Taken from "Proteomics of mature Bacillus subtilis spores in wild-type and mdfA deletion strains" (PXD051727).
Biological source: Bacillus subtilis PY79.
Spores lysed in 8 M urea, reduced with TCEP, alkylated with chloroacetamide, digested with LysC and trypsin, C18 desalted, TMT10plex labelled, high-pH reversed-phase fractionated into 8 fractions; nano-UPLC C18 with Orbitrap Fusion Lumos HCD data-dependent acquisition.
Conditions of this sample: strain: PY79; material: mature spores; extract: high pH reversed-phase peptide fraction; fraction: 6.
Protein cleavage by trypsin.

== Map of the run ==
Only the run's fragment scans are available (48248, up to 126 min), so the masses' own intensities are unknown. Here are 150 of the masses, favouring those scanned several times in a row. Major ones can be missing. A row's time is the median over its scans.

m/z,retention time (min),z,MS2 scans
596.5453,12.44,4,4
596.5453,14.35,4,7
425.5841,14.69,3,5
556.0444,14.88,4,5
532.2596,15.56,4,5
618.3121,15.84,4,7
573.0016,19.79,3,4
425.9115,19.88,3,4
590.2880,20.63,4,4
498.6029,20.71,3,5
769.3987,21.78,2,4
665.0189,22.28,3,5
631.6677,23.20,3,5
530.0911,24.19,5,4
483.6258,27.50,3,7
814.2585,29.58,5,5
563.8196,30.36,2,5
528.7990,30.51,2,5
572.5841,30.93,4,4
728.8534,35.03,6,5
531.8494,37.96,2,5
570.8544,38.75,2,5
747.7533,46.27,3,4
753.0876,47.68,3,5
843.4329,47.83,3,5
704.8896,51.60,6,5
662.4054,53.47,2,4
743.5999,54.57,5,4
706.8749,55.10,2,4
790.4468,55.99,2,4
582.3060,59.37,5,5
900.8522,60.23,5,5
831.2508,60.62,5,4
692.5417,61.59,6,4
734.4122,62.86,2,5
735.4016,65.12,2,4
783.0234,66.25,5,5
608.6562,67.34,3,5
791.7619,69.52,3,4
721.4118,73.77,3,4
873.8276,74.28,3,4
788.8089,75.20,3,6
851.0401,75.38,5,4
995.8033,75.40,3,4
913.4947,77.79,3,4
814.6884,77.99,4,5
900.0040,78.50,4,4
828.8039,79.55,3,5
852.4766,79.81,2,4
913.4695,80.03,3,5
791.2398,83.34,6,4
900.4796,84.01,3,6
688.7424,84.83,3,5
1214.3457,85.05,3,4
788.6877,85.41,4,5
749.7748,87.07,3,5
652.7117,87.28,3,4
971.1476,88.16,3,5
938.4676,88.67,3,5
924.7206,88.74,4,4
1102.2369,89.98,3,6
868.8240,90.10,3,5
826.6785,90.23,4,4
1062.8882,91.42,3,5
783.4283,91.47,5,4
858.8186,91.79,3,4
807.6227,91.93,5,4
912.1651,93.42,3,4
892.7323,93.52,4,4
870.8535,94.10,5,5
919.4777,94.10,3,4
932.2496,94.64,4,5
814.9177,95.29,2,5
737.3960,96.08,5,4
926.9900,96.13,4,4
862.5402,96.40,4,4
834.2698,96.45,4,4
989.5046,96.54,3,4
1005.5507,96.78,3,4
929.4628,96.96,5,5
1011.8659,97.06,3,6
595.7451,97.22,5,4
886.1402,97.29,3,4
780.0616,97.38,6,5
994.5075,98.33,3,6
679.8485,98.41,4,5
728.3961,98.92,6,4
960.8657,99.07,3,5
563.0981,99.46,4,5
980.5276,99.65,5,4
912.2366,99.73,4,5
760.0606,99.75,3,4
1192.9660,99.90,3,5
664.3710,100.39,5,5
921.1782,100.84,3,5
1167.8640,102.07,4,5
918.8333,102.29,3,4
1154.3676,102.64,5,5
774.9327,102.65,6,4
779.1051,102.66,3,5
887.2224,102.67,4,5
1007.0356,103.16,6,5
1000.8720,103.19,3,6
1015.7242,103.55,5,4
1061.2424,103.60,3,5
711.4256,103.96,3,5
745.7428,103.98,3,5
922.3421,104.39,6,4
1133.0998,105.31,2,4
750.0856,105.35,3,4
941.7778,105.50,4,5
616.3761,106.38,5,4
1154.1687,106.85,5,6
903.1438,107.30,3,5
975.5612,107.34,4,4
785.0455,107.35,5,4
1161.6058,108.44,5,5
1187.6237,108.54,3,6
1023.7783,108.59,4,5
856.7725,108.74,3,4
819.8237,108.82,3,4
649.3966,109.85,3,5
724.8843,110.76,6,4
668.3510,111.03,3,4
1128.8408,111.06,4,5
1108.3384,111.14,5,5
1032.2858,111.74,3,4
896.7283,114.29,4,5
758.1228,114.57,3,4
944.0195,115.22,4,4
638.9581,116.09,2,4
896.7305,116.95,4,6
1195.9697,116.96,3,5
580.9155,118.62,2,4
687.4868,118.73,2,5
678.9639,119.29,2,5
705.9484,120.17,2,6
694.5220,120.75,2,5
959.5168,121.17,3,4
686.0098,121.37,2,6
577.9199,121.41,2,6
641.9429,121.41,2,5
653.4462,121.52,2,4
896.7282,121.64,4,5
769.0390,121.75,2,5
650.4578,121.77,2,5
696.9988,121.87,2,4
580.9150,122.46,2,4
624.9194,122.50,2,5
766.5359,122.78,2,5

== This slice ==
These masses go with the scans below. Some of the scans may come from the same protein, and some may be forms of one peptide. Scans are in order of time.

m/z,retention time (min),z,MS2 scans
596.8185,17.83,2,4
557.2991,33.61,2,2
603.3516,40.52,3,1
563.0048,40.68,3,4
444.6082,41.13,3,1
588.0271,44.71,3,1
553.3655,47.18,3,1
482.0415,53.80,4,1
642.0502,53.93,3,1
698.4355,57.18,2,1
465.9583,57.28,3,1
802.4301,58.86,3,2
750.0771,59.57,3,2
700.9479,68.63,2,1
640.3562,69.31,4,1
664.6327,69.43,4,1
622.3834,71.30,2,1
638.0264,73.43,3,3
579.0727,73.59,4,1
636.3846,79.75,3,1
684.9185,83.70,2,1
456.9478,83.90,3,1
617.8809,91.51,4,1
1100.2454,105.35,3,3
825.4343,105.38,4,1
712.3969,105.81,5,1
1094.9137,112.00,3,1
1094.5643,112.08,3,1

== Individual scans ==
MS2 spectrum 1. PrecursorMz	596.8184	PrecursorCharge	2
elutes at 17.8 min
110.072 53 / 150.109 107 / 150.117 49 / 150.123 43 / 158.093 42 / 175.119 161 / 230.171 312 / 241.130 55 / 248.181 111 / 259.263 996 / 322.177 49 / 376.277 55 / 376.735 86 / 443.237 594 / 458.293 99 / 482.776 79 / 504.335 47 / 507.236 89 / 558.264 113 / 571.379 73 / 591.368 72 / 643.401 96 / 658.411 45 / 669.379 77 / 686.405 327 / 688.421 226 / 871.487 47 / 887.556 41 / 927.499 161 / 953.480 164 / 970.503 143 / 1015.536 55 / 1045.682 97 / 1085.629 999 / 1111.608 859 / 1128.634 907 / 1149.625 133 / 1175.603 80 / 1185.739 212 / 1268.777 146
Assigned peaks: no assignments
Assignment: unidentified

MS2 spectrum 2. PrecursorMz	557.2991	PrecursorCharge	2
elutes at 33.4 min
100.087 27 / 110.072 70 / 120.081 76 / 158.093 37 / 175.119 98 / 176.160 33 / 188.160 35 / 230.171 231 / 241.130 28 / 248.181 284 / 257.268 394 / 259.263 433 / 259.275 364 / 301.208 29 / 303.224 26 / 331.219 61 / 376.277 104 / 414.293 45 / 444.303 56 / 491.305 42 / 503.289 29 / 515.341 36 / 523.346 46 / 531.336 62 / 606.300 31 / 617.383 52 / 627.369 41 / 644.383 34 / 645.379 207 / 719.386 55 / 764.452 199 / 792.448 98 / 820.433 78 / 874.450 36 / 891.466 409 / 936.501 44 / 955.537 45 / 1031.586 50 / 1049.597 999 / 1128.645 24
Assigned peaks: intact tag 230.171, b4 645.379, a5 764.452, y1 175.119, b5 792.448, F immonium 120.081, b3 531.336, b1 331.219, b2 444.303, y6-CH4SO 719.386, a4 617.383, b4-H2O 627.369, y1-NH3 158.093, y5-CH4SO 606.300, a1 303.224
Assignment: [+229.1629]-TISNFM[+15.9949]R, 0.99
Protein: Protein translocase subunit SecY (secY, P16336)

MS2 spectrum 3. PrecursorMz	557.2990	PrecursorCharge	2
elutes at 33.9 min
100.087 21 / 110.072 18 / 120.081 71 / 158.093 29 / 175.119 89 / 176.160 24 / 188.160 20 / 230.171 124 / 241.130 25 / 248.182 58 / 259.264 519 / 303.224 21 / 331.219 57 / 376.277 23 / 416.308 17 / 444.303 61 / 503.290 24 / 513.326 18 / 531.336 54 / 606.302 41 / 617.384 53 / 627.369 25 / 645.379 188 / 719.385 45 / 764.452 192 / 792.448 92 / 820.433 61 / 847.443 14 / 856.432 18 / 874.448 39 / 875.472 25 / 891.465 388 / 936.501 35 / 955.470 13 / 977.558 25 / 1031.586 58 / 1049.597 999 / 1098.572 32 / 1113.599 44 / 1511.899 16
Same precursor as scan 2. Recurring here: that scan's b1, b2, b3, b4, b5 and y1.
Assigned peaks: a5 764.452, b4 645.379, intact tag 230.171, b5 792.448, y1 175.119, F immonium 120.081, b2 444.303, b1 331.219, b3 531.336, a4 617.384, y6-CH4SO 719.385, parent 1113.599, y5-CH4SO 606.302, y1-NH3 158.093, b4-H2O 627.369, a1 303.224, b3-H2O 513.326, a2 416.308
Assignment: [+229.1629]-TISNFM[+15.9949]R, 0.99
Protein: Protein translocase subunit SecY (secY, P16336)

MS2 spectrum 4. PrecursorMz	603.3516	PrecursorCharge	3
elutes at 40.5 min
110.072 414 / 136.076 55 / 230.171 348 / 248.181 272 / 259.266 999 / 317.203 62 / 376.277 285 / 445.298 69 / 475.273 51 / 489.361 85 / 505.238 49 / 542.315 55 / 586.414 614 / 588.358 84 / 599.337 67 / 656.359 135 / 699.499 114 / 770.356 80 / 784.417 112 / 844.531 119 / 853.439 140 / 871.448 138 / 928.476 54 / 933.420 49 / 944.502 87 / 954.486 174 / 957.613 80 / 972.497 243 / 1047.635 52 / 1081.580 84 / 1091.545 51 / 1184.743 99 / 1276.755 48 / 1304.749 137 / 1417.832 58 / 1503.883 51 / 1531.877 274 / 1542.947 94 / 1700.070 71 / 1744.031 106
Assigned peaks: y3 586.414, H immonium 110.072, intact tag 230.171, y1 376.277, b9 972.497, b9-H2O 954.486, b8-H2O 853.439, b8 871.448, b6 656.359, y4 699.499, b7 784.417, a9 944.502, y2 489.361, b5 599.337, b1 317.203, b4 542.315, b10-H2O 1091.545
Assignment: [+229.1629]-SPAGGGQSTHLPLK[+229.1629], 0.99
Protein: Protein translocase subunit SecY (secY, P16336)

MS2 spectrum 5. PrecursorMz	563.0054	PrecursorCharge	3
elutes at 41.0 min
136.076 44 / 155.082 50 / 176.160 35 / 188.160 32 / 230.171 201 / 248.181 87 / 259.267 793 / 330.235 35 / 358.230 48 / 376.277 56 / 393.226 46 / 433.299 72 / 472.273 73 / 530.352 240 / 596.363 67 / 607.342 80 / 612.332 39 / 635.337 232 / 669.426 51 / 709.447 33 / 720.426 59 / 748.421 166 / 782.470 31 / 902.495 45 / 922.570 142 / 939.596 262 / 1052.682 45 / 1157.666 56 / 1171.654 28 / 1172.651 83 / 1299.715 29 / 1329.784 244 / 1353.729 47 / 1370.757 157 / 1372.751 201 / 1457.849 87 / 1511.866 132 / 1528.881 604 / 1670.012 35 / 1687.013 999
Assigned peaks: parent 1687.013, y7 939.596, y11 1329.784, y3 530.352, b4 635.337, intact tag 230.171, b5 748.421, y7-NH3 922.570, a4 607.342, b3 472.273, y2 433.299, a5 720.426, y1 376.277, b9 1157.666, y4-NH3 669.426, b1 358.230, b7 902.495, y8 1052.682, Y immonium 136.076, a1 330.235
Assignment: [+229.1629]-QGGYIPGVRPGK[+229.1629], 0.99
Protein: Protein translocase subunit SecY (secY, P16336)

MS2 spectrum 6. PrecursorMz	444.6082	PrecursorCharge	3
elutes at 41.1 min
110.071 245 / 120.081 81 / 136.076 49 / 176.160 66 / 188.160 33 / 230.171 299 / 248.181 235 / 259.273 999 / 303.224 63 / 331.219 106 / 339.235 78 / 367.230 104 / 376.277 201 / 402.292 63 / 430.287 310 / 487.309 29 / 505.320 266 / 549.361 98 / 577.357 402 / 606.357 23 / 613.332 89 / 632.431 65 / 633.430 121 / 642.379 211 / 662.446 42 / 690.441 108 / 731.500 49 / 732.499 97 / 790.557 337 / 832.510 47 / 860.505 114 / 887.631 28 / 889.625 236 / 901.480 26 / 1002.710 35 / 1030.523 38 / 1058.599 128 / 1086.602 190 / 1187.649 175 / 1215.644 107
Assigned peaks: b3 577.357, b2 430.287, intact tag 230.171, y2 505.320, H immonium 110.071, y3 642.379, y1 376.277, b4 690.441, b1 331.219, a3 549.361, F immonium 120.081, a2 402.292, a1 303.224, a4 662.446, y2-H2O 487.309
Assignment: [+229.1629]-TVFIHEK[+229.1629], 0.99
Protein: Surfactin synthase subunit 3 (srfAC, Q08787)

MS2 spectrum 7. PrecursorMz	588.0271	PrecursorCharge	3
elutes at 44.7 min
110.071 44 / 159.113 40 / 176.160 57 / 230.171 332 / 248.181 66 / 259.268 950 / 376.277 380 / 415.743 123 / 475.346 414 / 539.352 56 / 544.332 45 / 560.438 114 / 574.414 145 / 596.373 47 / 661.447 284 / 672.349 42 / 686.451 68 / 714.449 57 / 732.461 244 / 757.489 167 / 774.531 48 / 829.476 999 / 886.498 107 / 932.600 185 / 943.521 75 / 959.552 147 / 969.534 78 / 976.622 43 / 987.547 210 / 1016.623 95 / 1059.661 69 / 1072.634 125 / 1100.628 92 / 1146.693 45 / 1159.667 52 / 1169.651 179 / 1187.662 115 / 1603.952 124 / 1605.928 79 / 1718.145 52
Assigned peaks: b6 829.476, y2 475.346, y1 376.277, intact tag 230.171, y4 661.447, b8 987.547, y7 932.600, b10-H2O 1169.651, a8 959.552, y3 574.414, a9 1072.634, b10 1187.662, b7 886.498, b9 1100.628, b8-H2O 969.534, a5 686.451, b5 714.449, b3-NH3 539.352, a10 1159.667, y5 774.531, b4-NH3 596.373
Assignment: [+229.1629]-RAVGTN[+0.9840]GTLSVVK[+229.1629] as its M+1 isotope, 0.90
Protein: 33 kDa chaperonin (hslO, P37565)

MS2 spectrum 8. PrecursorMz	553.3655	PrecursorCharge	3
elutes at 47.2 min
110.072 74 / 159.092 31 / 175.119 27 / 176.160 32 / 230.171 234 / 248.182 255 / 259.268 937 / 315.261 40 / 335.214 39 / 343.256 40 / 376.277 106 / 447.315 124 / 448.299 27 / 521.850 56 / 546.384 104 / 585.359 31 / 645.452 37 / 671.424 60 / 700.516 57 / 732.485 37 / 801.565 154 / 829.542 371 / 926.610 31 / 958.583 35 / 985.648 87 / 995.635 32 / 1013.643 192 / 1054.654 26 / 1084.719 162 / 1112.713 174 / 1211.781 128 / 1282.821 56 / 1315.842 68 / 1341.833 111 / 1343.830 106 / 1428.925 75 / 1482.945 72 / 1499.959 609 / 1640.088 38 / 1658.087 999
Assigned peaks: parent 1658.087, intact tag 230.171, b5 1013.643, b6 1112.713, a6 1084.719, a3 801.565, b7 1211.781, y2 447.315, y1 376.277, y3 546.384, a5 985.648, y8 1315.842, b2 700.516, b8 1282.821, a1 315.261, b1 343.256, y4 645.452, y5 732.485, y7 958.583, b5-H2O 995.635, b4 926.610
Assignment: [+229.1629]-LK[+229.1629]EPSVVAK[+229.1629], 0.99
Protein: Choline-binding protein (opuBC, Q45462) (or a close relative)

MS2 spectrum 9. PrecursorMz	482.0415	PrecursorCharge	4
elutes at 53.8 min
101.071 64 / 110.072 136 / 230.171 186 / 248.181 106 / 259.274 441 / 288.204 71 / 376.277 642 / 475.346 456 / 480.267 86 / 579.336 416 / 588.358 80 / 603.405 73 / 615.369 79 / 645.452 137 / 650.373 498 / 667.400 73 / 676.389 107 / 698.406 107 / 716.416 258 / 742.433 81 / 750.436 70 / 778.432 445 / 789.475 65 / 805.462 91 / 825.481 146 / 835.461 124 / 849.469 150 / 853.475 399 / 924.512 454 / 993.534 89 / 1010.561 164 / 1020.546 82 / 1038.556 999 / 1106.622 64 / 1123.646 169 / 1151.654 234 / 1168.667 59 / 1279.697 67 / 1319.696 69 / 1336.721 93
Assigned peaks: b8 1038.556, y1 376.277, y2 475.346, b7 924.512, b6 853.475, b5 716.416, intact tag 230.171, a8 1010.561, a6 825.481, y4 645.452, H immonium 110.072, b6-H2O 835.461, b5-H2O 698.406, b11 1336.721, b8-H2O 1020.546, b4 615.369, b11-NH3 1319.696, b10 1279.697, Q immonium 101.071
Assignment: [+229.1629]-GNITTHANIQGLVK[+229.1629] as its M+1 isotope, 0.99
Protein: Surfactin synthase subunit 3 (srfAC, Q08787)

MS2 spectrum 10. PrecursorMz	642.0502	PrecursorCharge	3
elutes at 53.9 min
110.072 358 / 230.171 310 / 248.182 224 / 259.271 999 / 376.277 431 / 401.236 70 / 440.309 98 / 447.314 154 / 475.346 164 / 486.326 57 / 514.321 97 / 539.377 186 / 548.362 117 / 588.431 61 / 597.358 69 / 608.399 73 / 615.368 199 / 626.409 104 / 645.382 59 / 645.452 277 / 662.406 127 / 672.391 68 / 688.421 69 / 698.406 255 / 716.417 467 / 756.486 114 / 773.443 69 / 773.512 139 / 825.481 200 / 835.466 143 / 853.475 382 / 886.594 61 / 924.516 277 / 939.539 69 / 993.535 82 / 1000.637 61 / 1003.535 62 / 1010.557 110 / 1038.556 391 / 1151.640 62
Assigned peaks: b5 716.417, y1 376.277, b8 1038.556, b6 853.475, H immonium 110.072, intact tag 230.171, y4 645.452, b7 924.516, b5-H2O 698.406, a6 825.481, b4 615.368, y2 475.346, b6-H2O 835.466, y5 773.512, y5-NH3 756.486, a8 1010.557, b3 514.321, b2 401.236, a5 688.421, b4-H2O 597.358, b9 1151.640, y6 886.594, y7 1000.637, y3 588.431, a3 486.326
Assignment: [+229.1629]-GNITTHANIQGLVK[+229.1629], 0.99
Protein: Surfactin synthase subunit 3 (srfAC, Q08787)
Likely interfering peptide: [+229.1629]-PLVSM[+15.9949]TEM[+15.9949]LNTAK[+229.1629] [z=3] - b2 440.309, y2 447.314, b3 539.377, y3 548.362, b4 626.409, y4 662.406, b5 773.443, b7 1003.535

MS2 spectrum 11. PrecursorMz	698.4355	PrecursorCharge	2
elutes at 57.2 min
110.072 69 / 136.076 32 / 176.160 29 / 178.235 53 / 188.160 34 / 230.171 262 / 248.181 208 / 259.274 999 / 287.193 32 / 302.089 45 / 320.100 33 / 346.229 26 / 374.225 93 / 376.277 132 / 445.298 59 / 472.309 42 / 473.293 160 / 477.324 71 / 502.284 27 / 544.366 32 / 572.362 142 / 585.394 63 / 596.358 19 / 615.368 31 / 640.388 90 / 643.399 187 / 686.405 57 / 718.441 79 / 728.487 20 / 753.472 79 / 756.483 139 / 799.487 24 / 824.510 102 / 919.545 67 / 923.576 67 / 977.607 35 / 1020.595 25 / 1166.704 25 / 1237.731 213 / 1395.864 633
Assigned peaks: parent 1395.864, intact tag 230.171, b5 643.399, b3 473.293, b4 572.362, b6 756.483, y1 376.277, y5 824.510, b2 374.225, y3 640.388, y4 753.472, y2 477.324, b7 919.545, y6 923.576, a3 445.298, Y immonium 136.076, b1 287.193, a4 544.366, a2 346.229, b8 1020.595, a6 728.487
Assignment: [+229.1629]-GSVVALYTK[+229.1629], 0.99
Protein: Surfactin synthase subunit 3 (srfAC, Q08787)

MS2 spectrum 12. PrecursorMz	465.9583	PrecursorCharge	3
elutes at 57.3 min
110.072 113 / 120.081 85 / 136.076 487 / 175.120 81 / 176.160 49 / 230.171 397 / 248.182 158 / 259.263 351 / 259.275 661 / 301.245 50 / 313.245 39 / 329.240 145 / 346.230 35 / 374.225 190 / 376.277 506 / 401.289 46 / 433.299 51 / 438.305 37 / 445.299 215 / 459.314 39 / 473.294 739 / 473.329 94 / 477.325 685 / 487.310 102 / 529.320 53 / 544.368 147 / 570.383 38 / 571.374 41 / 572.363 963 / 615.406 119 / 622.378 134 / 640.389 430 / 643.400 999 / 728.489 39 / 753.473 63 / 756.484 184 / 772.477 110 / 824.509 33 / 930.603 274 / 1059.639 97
The same neutral mass as scan 11, at another charge and at about the same time. Recurring here: that scan's b4, b5, b6, y1, y2, y3, y4 and y5.
Assigned peaks: b5 643.400, b4 572.363, b3 473.294, y2 477.325, y1 376.277, Y immonium 136.076, y3 640.389, intact tag 230.171, a3 445.299, b2 374.225, b6 756.484, a4 544.368, y3-H2O 622.378, a5 615.406, y4 753.473, a6 728.489, y2-H2O 459.314, a2 346.230, y5 824.509
Assignment: [+229.1629]-GSVVALYTK[+229.1629], 0.99
Protein: Surfactin synthase subunit 3 (srfAC, Q08787)

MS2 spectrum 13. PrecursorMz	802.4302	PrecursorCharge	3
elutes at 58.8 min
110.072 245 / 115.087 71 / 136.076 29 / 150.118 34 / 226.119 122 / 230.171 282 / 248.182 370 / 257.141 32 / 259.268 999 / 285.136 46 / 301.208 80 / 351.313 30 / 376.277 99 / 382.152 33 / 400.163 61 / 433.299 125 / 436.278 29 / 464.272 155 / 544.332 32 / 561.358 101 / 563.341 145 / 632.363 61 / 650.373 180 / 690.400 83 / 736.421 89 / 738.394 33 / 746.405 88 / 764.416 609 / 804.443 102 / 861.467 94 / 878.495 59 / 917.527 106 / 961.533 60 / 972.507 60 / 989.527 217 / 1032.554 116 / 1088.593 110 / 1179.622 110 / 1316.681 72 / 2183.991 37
Assigned peaks: b5 764.416, intact tag 230.171, H immonium 110.072, b7 989.527, b4 650.373, b2 464.272, b3 563.341, y2 433.299, PQ internal 226.119, y7 1032.554, b8 1088.593, y8 1179.622, y6 917.527, y5 804.443, y3 561.358, y1 376.277, b6 861.467, a5 736.421, b5-H2O 746.405, y4 690.400, b1 301.208, y9 1316.681, b4-H2O 632.363, HFD internal 400.163, a7 961.533, b7-NH3 972.507, HF internal 285.136, y3-NH3 544.332, HF-CO internal 257.141, a2 436.278, Y immonium 136.076
Assignment: [+229.1629]-AYVSNPQVHFDLNEQGK[+229.1629] as its M+1 isotope, 0.99
Protein: 33 kDa chaperonin (hslO, P37565)

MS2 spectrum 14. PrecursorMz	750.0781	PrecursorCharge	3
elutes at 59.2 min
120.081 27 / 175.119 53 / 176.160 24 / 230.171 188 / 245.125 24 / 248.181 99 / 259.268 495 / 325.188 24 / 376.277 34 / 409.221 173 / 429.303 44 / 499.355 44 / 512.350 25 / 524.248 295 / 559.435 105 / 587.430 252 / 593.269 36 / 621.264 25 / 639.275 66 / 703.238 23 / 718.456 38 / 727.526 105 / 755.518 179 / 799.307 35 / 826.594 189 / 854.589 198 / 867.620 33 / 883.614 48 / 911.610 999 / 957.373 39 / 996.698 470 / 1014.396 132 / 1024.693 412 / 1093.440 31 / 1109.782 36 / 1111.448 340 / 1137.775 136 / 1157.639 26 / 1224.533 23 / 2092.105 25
Assigned peaks: b5 911.610, a6 996.698, b6 1024.693, y10 1111.448, y4 524.248, b1 587.430, b4 854.589, a4 826.594, intact tag 230.171, b3 755.518, y3 409.221, b7 1137.775, y9 1014.396, a1 559.435, a3 727.526, y5 639.275, y1 175.119, a5 883.614, y8 957.373, a7 1109.782, y6 799.307, y10-H2O 1093.440, F immonium 120.081, y5-H2O 621.264, y2-NH3 245.125, PAVG internal 325.188, y11 1224.533
Assignment: [+229.1629]-K[+229.1629]PAVGILPGGTC[+57.0215]N[+0.9840]DFSR, 0.99
Protein: Putative lipid kinase BmrU (bmrU, P39074)

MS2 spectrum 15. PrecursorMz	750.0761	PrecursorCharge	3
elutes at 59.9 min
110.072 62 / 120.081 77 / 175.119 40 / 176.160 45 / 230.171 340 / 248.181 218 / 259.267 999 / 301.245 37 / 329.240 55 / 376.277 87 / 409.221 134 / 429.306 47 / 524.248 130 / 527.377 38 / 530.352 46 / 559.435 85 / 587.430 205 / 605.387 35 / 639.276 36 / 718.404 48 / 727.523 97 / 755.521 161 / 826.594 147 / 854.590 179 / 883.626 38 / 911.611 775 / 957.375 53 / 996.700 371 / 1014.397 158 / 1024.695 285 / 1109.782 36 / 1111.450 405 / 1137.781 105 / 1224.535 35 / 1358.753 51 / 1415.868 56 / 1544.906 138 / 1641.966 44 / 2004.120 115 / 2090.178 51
Same precursor as scan 14. The peaks in common include scan 14's y1, y3, y4, y5, y8, y9, y10 and y11.
Assigned peaks: b5 911.611, y10 1111.450, a6 996.700, intact tag 230.171, b6 1024.695, b1 587.430, b4 854.590, b3 755.521, y9 1014.397, a4 826.594, y3 409.221, y4 524.248, b7 1137.781, a3 727.523, a1 559.435, F immonium 120.081, y8 957.375, y1 175.119, a7 1109.782, y5 639.276, y11 1224.535
Assignment: [+229.1629]-K[+229.1629]PAVGILPGGTC[+57.0215]N[+0.9840]DFSR, 0.99
Protein: Putative lipid kinase BmrU (bmrU, P39074)

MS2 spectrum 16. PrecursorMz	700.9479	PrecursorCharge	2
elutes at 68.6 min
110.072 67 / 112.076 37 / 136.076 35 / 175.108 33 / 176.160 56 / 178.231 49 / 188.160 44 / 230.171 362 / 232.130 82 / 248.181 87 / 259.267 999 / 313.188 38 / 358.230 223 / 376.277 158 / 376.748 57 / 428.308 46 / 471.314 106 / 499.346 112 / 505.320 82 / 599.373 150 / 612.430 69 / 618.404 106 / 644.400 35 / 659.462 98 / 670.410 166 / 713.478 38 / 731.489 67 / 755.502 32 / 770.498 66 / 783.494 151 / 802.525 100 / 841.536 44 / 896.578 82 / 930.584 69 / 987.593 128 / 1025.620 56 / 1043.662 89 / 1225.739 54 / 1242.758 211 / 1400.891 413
Assigned peaks: parent 1400.891, intact tag 230.171, b1 358.230, b4 670.410, y1 376.277, b5 783.494, b3 599.373, y3 618.404, b2 471.314, y5 802.525, y7 1043.662, b6 896.578, y2 505.320, y6 930.584, y4 731.489, b7 1025.620, LQA internal 313.188, y4-H2O 713.478, a5 755.502
Assignment: [+229.1629]-QLQALLEK[+229.1629], 0.99
Protein: Uncharacterized protein YtxK (ytxK, P37876)

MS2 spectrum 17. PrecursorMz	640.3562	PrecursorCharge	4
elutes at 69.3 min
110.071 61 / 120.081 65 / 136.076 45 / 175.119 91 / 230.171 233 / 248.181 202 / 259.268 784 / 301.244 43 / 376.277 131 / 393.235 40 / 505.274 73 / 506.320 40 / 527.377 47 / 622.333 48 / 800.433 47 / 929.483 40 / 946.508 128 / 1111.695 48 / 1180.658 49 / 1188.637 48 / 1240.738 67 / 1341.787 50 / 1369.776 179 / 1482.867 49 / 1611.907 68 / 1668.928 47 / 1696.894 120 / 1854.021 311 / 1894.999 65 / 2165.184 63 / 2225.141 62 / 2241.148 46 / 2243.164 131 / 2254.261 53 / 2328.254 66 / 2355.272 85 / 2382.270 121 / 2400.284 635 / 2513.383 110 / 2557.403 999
Assigned peaks: parent 2557.403, intact tag 230.171, b7 1369.776, y8 946.508, y1 175.119, y4 505.274, b9 1611.907, b6 1240.738, F immonium 120.081, y16 2165.184, a7 1341.787, b8 1482.867, y10 1188.637, b5 1111.695, b10 1668.928, Y immonium 136.076, y8-NH3 929.483, b2 506.320, b1 393.235
Assignment: [+229.1629]-YLFTK[+229.1629]EELEGLRDQTTR as its M+1 isotope, 0.99
Protein: 33 kDa chaperonin (hslO, P37565)

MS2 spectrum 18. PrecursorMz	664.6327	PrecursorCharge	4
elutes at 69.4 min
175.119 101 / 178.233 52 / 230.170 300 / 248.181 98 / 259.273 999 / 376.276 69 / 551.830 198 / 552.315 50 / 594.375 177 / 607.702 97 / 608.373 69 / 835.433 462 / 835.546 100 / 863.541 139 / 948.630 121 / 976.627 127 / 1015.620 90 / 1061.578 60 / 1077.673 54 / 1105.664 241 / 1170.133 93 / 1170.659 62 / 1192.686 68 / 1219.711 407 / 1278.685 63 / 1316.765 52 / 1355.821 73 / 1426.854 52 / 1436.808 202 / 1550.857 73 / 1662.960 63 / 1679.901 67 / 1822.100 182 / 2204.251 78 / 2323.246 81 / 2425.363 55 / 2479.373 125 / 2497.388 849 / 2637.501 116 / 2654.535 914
Assigned peaks: y7 835.433, b6 1219.711, intact tag 230.170, b5 1105.664, y10 1436.808, b3 863.541, b4 976.627, a4 948.630, y1 175.119, a3 835.546, b9+++ 607.702, y11 1550.857, y8 1192.686, y12 1679.901, a5 1077.673, b7 1316.765, y4 552.315
Assignment: [+229.1629]-EK[+229.1629]FIENPFK[+229.1629]PGETLYR, 0.99
Protein: Surfactin synthase subunit 3 (srfAC, Q08787)

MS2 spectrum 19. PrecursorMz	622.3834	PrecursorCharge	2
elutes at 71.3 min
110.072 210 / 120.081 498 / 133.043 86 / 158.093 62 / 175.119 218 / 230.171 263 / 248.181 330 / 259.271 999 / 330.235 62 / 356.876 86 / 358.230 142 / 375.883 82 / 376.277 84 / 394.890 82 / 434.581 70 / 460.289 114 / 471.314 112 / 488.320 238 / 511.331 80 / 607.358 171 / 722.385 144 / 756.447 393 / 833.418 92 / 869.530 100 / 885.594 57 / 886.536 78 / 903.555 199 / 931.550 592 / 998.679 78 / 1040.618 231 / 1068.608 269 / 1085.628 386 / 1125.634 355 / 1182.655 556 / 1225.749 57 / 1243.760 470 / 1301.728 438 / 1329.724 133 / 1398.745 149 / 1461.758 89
Assigned peaks: parent 1243.760, b5 756.447, intact tag 230.171, y4 488.320, y1 175.119, b1 358.230, b2 471.314, b6 869.530, y8 886.536, y1-NH3 158.093, a1 330.235
Assignment: [+229.1629]-QLIGDILSR, 0.99
Protein: Nucleoside diphosphate kinase (ndk, P31103)

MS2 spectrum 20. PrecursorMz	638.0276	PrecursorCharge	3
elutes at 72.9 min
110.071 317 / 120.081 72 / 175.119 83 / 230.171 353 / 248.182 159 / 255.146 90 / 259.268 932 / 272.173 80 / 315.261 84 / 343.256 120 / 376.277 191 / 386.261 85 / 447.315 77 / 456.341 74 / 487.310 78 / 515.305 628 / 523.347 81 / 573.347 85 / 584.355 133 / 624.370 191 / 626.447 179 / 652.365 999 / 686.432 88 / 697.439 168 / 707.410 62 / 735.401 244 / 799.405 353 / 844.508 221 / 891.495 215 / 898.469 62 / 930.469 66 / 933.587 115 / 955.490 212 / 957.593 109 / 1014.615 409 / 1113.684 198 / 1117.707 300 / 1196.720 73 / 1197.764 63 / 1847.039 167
Assigned peaks: b4 652.365, b3 515.305, y9 1014.615, intact tag 230.171, b5 799.405, H immonium 110.071, b5-CH4SO 735.401, y7 844.508, b7-CH4SO 891.495, b7 955.490, y10 1113.684, a4 624.370, y6 697.439, y5 584.355, y8 957.593, y2-NH3 255.146, b2 386.261, y1 175.119, y2 272.173, a3 487.310, y11-CH4SO 1196.720, F immonium 120.081, b6 898.469
Assignment: [+229.1629]-GVEHM[+15.9949]VGLFINVVPR, 0.99
Protein: Surfactin synthase subunit 3 (srfAC, Q08787)

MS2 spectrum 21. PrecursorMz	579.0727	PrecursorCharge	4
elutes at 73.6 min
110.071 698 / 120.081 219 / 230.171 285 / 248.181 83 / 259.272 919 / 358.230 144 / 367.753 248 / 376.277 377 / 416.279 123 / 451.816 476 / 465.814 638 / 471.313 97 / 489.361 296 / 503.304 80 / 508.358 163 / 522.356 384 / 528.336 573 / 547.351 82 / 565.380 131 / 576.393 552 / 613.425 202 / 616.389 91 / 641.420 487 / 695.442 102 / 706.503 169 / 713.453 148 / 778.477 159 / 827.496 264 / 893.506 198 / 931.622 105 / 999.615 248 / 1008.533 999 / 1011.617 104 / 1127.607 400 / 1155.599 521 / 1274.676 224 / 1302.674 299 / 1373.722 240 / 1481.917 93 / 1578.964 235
Assigned peaks: b7 1008.533, H immonium 110.071, b3 528.336, y3 576.393, b8 1155.599, b4 641.420, a8 1127.607, y1 376.277, b9 1302.674, y2 489.361, intact tag 230.171, y6 827.496, a9 1274.676, F immonium 120.081, a4 613.425, b6 893.506, b5 778.477, y4 713.453, b1 358.230, y8 1011.617, y4-H2O 695.442, b2 471.313
Assignment: [+229.1629]-QIGIHDDFFALGGHSLK[+229.1629], 0.99
Protein: Surfactin synthase subunit 3 (srfAC, Q08787)

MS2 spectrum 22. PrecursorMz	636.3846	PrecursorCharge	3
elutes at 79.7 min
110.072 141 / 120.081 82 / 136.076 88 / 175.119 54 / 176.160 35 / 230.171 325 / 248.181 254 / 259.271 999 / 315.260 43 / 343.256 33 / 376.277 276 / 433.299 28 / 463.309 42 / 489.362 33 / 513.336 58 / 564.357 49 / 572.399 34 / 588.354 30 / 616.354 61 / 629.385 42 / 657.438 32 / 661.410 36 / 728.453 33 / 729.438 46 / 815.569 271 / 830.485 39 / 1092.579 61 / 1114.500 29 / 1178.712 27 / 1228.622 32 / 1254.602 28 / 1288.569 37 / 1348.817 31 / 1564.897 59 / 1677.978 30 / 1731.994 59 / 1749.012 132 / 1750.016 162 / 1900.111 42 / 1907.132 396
Assigned peaks: parent 1907.132, intact tag 230.171, y5 815.569, F immonium 120.081, b8 1092.579, b4 616.354, y12 1564.897, y1 175.119, b5 729.438, a1 315.260, b6 830.485, b1 343.256, y10 1348.817, a4 588.354, y8 1178.712
Assignment: [+229.1629]-LSEGITFN[+0.9840]GLLK[+229.1629]R, 0.98
Protein: Surfactin synthase subunit 3 (srfAC, Q08787)

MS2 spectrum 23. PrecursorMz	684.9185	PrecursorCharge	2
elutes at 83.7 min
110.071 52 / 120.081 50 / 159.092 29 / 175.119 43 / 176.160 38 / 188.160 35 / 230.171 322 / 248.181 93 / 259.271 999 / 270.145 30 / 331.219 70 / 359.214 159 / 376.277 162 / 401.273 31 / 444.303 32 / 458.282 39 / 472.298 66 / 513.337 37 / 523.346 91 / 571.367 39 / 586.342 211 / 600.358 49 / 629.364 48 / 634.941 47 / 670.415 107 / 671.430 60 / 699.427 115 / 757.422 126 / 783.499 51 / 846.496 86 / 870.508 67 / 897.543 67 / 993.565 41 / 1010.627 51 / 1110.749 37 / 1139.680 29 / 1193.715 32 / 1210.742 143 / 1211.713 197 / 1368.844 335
Assigned peaks: intact tag 230.171, b3 586.342, y1 376.277, b1 359.214, b4 699.427, y3 670.415, y2 523.346, b5 846.496, a1 331.219, y5 897.543, b2 472.298, a4 671.430, y4 783.499, y6 1010.627, F immonium 120.081, b6 993.565, a2 444.303
Assignment: [+229.1629]-EINIFFK[+229.1629], 0.99
Protein: Nucleoside diphosphate kinase (ndk, P31103)

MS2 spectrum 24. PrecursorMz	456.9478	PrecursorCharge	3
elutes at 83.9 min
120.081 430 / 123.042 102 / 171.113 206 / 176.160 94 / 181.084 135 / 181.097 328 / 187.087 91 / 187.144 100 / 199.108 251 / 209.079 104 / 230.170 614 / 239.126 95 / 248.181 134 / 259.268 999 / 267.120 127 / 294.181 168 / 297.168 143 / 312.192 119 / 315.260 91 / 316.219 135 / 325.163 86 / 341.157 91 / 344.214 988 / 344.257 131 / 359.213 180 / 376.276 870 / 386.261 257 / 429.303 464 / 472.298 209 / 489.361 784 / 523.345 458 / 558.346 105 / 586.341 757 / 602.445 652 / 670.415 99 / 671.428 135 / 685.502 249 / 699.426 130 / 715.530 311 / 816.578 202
The same neutral mass as scan 23, in a different charge state and at about the same time. Recurring here: that scan's b1, b2, b3, b4, y1, y2 and y3.
Assigned peaks: y1 376.276, b3 586.341, intact tag 230.170, y2 523.345, F immonium 120.081, b2 472.298, b1 359.213, a4 671.428, b4 699.426, a3 558.346, y3 670.415
Assignment: [+229.1629]-EINIFFK[+229.1629], 0.99
Protein: Nucleoside diphosphate kinase (ndk, P31103)

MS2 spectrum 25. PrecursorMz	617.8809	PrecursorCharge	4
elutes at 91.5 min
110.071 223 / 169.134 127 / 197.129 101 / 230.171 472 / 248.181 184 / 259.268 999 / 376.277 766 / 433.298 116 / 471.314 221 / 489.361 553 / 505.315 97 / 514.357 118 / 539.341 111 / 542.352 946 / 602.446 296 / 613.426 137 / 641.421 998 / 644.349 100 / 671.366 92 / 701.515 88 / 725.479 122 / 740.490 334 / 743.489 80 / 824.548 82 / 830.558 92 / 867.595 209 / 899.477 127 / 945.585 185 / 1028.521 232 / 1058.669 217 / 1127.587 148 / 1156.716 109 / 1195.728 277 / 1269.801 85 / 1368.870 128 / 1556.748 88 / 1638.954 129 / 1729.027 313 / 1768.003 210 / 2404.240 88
Assigned peaks: b5 641.421, b4 542.352, y1 376.277, y2 489.361, intact tag 230.171, b6 740.490, y13 1729.027, y3 602.446, y8 1195.728, H immonium 110.071, b3 471.314, y7 1058.669, b15 1768.003, y6 945.585, a5 613.426, b14 1638.954, VP-CO internal 169.134, a4 514.357, VP internal 197.129, PVLSHH internal 671.366, y5 830.558, y4 701.515
Assignment: [+229.1629]-ALGAVVPVLSHHLDEVIIK[+229.1629], 0.99
Protein: Putative lipid kinase BmrU (bmrU, P39074)

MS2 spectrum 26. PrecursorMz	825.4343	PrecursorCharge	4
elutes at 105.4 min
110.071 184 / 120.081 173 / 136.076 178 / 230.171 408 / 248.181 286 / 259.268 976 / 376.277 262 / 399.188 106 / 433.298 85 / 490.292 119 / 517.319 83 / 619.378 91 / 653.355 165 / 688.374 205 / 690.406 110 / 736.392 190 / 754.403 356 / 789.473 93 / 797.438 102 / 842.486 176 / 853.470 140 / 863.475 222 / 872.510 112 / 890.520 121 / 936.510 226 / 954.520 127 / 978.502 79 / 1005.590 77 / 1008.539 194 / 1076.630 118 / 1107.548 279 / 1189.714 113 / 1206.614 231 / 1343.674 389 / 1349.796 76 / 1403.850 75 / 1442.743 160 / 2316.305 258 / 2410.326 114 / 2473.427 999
Assigned peaks: intact tag 230.171, y12 1343.674, b4 754.403, y10 1107.548, y11 1206.614, b6-H2O 936.510, y8 863.475, b4-H2O 736.392, H immonium 110.071, Y immonium 136.076, F immonium 120.081, b3 653.355, y13 1442.743, b5 853.470, b6 954.520, b6-CH4SO 890.520, b2 490.292, b4-CH4SO 690.406, PSVD internal 399.188, b5-CH4SO 789.473, y9 978.502
Assignment: [+229.1629]-M[+15.9949]IYTVTLNPSVDYIVHVEDFTVGGLNR as its M+1 isotope, 0.90
Protein: 1-phosphofructokinase (fruK, O31714)

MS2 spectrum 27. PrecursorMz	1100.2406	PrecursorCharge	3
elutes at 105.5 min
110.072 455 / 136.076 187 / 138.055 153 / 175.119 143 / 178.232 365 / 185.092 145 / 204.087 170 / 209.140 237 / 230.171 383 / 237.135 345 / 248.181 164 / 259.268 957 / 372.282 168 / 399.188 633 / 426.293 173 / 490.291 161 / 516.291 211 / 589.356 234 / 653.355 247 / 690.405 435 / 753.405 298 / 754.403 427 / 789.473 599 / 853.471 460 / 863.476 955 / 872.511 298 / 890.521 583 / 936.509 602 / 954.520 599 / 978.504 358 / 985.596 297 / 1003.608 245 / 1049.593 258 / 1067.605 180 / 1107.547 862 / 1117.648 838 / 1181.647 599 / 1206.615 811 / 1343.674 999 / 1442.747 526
Assigned peaks: y12 1343.674, y8 863.476, y10 1107.547, b8-CH4SO 1117.648, y11 1206.615, PSVD internal 399.188, b6-H2O 936.509, b5-CH4SO 789.473, b6 954.520, b8 1181.647, b6-CH4SO 890.521, y13 1442.747, b5 853.471, H immonium 110.072, b4-CH4SO 690.405, b4 754.403, intact tag 230.171, y9 978.504, VH internal 237.135, b7-H2O 1049.593, b3 653.355, b7-CH4SO 1003.608, VH-CO internal 209.140, b3-CH4SO 589.356, y5 516.291, Y immonium 136.076, b7 1067.605, b2-CH4SO 426.293, b2 490.291, PS internal 185.092, y1 175.119
Assignment: [+229.1629]-M[+15.9949]IYTVTLNPSVDYIVHVEDFTVGGLNR as its M+1 isotope, 0.99
Protein: 1-phosphofructokinase (fruK, O31714)

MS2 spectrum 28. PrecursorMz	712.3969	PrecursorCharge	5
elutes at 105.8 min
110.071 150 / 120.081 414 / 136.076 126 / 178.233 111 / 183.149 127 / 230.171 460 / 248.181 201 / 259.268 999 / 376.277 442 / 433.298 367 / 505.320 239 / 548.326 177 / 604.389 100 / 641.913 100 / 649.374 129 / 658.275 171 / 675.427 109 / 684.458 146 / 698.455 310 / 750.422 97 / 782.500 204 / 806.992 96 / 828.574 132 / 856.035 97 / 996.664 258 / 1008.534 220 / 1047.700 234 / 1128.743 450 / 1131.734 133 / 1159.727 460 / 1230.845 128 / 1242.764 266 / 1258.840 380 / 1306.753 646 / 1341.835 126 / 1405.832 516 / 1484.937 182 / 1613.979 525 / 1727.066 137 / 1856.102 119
Assigned peaks: b7 1306.753, b8 1405.832, intact tag 230.171, b6 1159.727, y1 376.277, F immonium 120.081, y2 433.298, b7-CH4SO 1242.764, b5 996.664, y3 548.326, a6 1131.734, b3 828.574, y4 649.374, b8-CH4SO 1341.835, Y immonium 136.076, y5 750.422
Assignment: [+229.1629]-K[+229.1629]QLPAYM[+15.9949]VPQTFTFLDELPLTTN[+0.9840]GK[+229.1629] as its M+1 isotope, 0.80
Protein: Surfactin synthase subunit 3 (srfAC, Q08787), if the peptide is right

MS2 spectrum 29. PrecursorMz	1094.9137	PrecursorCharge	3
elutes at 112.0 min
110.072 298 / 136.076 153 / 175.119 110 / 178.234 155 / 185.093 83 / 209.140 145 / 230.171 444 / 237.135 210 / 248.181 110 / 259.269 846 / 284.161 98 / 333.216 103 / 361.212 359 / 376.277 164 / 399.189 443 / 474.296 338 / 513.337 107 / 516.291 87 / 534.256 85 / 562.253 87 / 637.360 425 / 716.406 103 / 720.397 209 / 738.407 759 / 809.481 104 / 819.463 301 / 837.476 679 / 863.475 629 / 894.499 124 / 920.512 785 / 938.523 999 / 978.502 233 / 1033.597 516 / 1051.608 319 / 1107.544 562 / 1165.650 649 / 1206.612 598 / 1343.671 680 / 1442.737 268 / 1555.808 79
Assigned peaks: b6 938.523, b6-H2O 920.512, b4 738.407, y12 1343.671, b5 837.476, b8 1165.650, y8 863.475, y11 1206.612, y10 1107.544, b7-H2O 1033.597, intact tag 230.171, PSVD internal 399.189, b3 637.360, b1 361.212, b2 474.296, b7 1051.608, b5-H2O 819.463, H immonium 110.072, y13 1442.737, y9 978.502, VH internal 237.135, b4-H2O 720.397, Y immonium 136.076, VH-CO internal 209.140, y1 175.119, a5 809.481, a1 333.216, y7 716.406, PSV internal 284.161, PSVDY internal 562.253, y5 516.291, PS internal 185.093
Assignment: [+229.1629]-MIYTVTLNPSVDYIVHVEDFTVGGLNR as its M+1 isotope, 0.99
Protein: 1-phosphofructokinase (fruK, O31714)

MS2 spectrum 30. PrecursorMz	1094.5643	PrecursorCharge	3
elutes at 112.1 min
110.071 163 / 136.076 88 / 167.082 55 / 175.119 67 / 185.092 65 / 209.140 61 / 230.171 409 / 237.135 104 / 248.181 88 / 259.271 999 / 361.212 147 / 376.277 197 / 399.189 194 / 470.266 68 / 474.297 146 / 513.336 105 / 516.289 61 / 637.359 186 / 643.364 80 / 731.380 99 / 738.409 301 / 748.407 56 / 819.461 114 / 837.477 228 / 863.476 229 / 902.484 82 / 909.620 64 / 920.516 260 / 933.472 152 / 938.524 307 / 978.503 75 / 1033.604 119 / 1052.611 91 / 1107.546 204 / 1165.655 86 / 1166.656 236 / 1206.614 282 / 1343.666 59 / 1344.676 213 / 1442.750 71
Assigned peaks: intact tag 230.171, b6 938.524, b4 738.409, y11 1206.614, b6-H2O 920.516, y8 863.476, b5 837.477, y10 1107.546, PSVD internal 399.189, b3 637.359, H immonium 110.071, b1 361.212, b2 474.297, b7-H2O 1033.604, b5-H2O 819.461, VH internal 237.135, Y immonium 136.076, b8 1165.655, y9 978.503, y13 1442.750, y1 175.119, PS internal 185.092, VH-CO internal 209.140, y5 516.289, y12 1343.666, PS-H2O internal 167.082
Assignment: [+229.1629]-MIYTVTLNPSVDYIVHVEDFTVGGLNR, 0.90
Protein: 1-phosphofructokinase (fruK, O31714)

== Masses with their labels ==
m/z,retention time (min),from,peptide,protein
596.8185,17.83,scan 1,unknown,-
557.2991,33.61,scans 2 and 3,[+229.1629]-TISNFM[+15.9949]R,secY
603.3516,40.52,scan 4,[+229.1629]-SPAGGGQSTHLPLK[+229.1629],secY
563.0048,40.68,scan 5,[+229.1629]-QGGYIPGVRPGK[+229.1629],secY
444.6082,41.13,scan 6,[+229.1629]-TVFIHEK[+229.1629],srfAC
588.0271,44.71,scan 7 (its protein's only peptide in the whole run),[+229.1629]-RAVGTN[+0.9840]GTLSVVK[+229.1629] as its M+1 isotope,hslO (rests on one peptide)
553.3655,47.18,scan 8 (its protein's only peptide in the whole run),[+229.1629]-LK[+229.1629]EPSVVAK[+229.1629],opuBC (or a close relative) (rests on one peptide)
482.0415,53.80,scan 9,[+229.1629]-GNITTHANIQGLVK[+229.1629] as its M+1 isotope,srfAC
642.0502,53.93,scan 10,[+229.1629]-GNITTHANIQGLVK[+229.1629],srfAC
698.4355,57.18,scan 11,[+229.1629]-GSVVALYTK[+229.1629],srfAC
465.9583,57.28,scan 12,[+229.1629]-GSVVALYTK[+229.1629],srfAC
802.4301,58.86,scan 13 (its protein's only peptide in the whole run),[+229.1629]-AYVSNPQVHFDLNEQGK[+229.1629] as its M+1 isotope,hslO (rests on one peptide)
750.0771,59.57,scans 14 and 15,[+229.1629]-K[+229.1629]PAVGILPGGTC[+57.0215]N[+0.9840]DFSR,bmrU
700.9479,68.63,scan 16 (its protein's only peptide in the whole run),[+229.1629]-QLQALLEK[+229.1629],ytxK (rests on one peptide)
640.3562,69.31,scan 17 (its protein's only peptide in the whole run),[+229.1629]-YLFTK[+229.1629]EELEGLRDQTTR as its M+1 isotope,hslO (rests on one peptide)
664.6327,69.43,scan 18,[+229.1629]-EK[+229.1629]FIENPFK[+229.1629]PGETLYR,srfAC
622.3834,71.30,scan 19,[+229.1629]-QLIGDILSR,ndk
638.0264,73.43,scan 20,[+229.1629]-GVEHM[+15.9949]VGLFINVVPR,srfAC
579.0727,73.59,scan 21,[+229.1629]-QIGIHDDFFALGGHSLK[+229.1629],srfAC
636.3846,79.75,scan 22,[+229.1629]-LSEGITFN[+0.9840]GLLK[+229.1629]R,srfAC
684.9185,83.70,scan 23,[+229.1629]-EINIFFK[+229.1629],ndk
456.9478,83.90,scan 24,[+229.1629]-EINIFFK[+229.1629],ndk
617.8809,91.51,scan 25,[+229.1629]-ALGAVVPVLSHHLDEVIIK[+229.1629],bmrU
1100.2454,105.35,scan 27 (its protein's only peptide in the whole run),[+229.1629]-M[+15.9949]IYTVTLNPSVDYIVHVEDFTVGGLNR as its M+1 isotope,fruK (rests on one peptide)
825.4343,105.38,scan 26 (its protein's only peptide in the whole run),[+229.1629]-M[+15.9949]IYTVTLNPSVDYIVHVEDFTVGGLNR as its M+1 isotope,fruK (rests on one peptide)
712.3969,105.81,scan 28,[+229.1629]-K[+229.1629]QLPAYM[+15.9949]VPQTFTFLDELPLTTN[+0.9840]GK[+229.1629] as its M+1 isotope (uncertain),"srfAC, if the peptide is right"
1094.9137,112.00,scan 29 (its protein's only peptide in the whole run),[+229.1629]-MIYTVTLNPSVDYIVHVEDFTVGGLNR as its M+1 isotope,fruK (rests on one peptide)
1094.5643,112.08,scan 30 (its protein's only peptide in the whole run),[+229.1629]-MIYTVTLNPSVDYIVHVEDFTVGGLNR,fruK (rests on one peptide)

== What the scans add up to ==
- Scans 2, 3, 4 and 5: 3 peptides of Protein translocase subunit SecY (secY, P16336). These scans cover residues 4-10, 252-265 and 343-354 of its 431 residues.
- Scans 6, 9, 10, 11, 12, 18, 20, 21 and 22: 7 peptides of Surfactin synthase subunit 3 (srfAC, Q08787). These scans cover residues 68-74, 290-304, 308-320, 514-522, 624-637, 826-841 and 989-1005 of its 1275 residues. Scan 28 may belong here too.
- Scans 7, 13 and 17: 3 peptides of 33 kDa chaperonin (hslO, P37565). These scans cover residues 87-103, 108-120 and 275-291 of its 291 residues.
- Scans 14, 15 and 25: 2 peptides of Putative lipid kinase BmrU (bmrU, P39074). These scans cover residues 22-40 and 84-100 of its 297 residues.
- Scans 19, 23 and 24: 2 peptides of Nucleoside diphosphate kinase (ndk, P31103). These scans cover residues 17-25 and 127-133 of its 149 residues.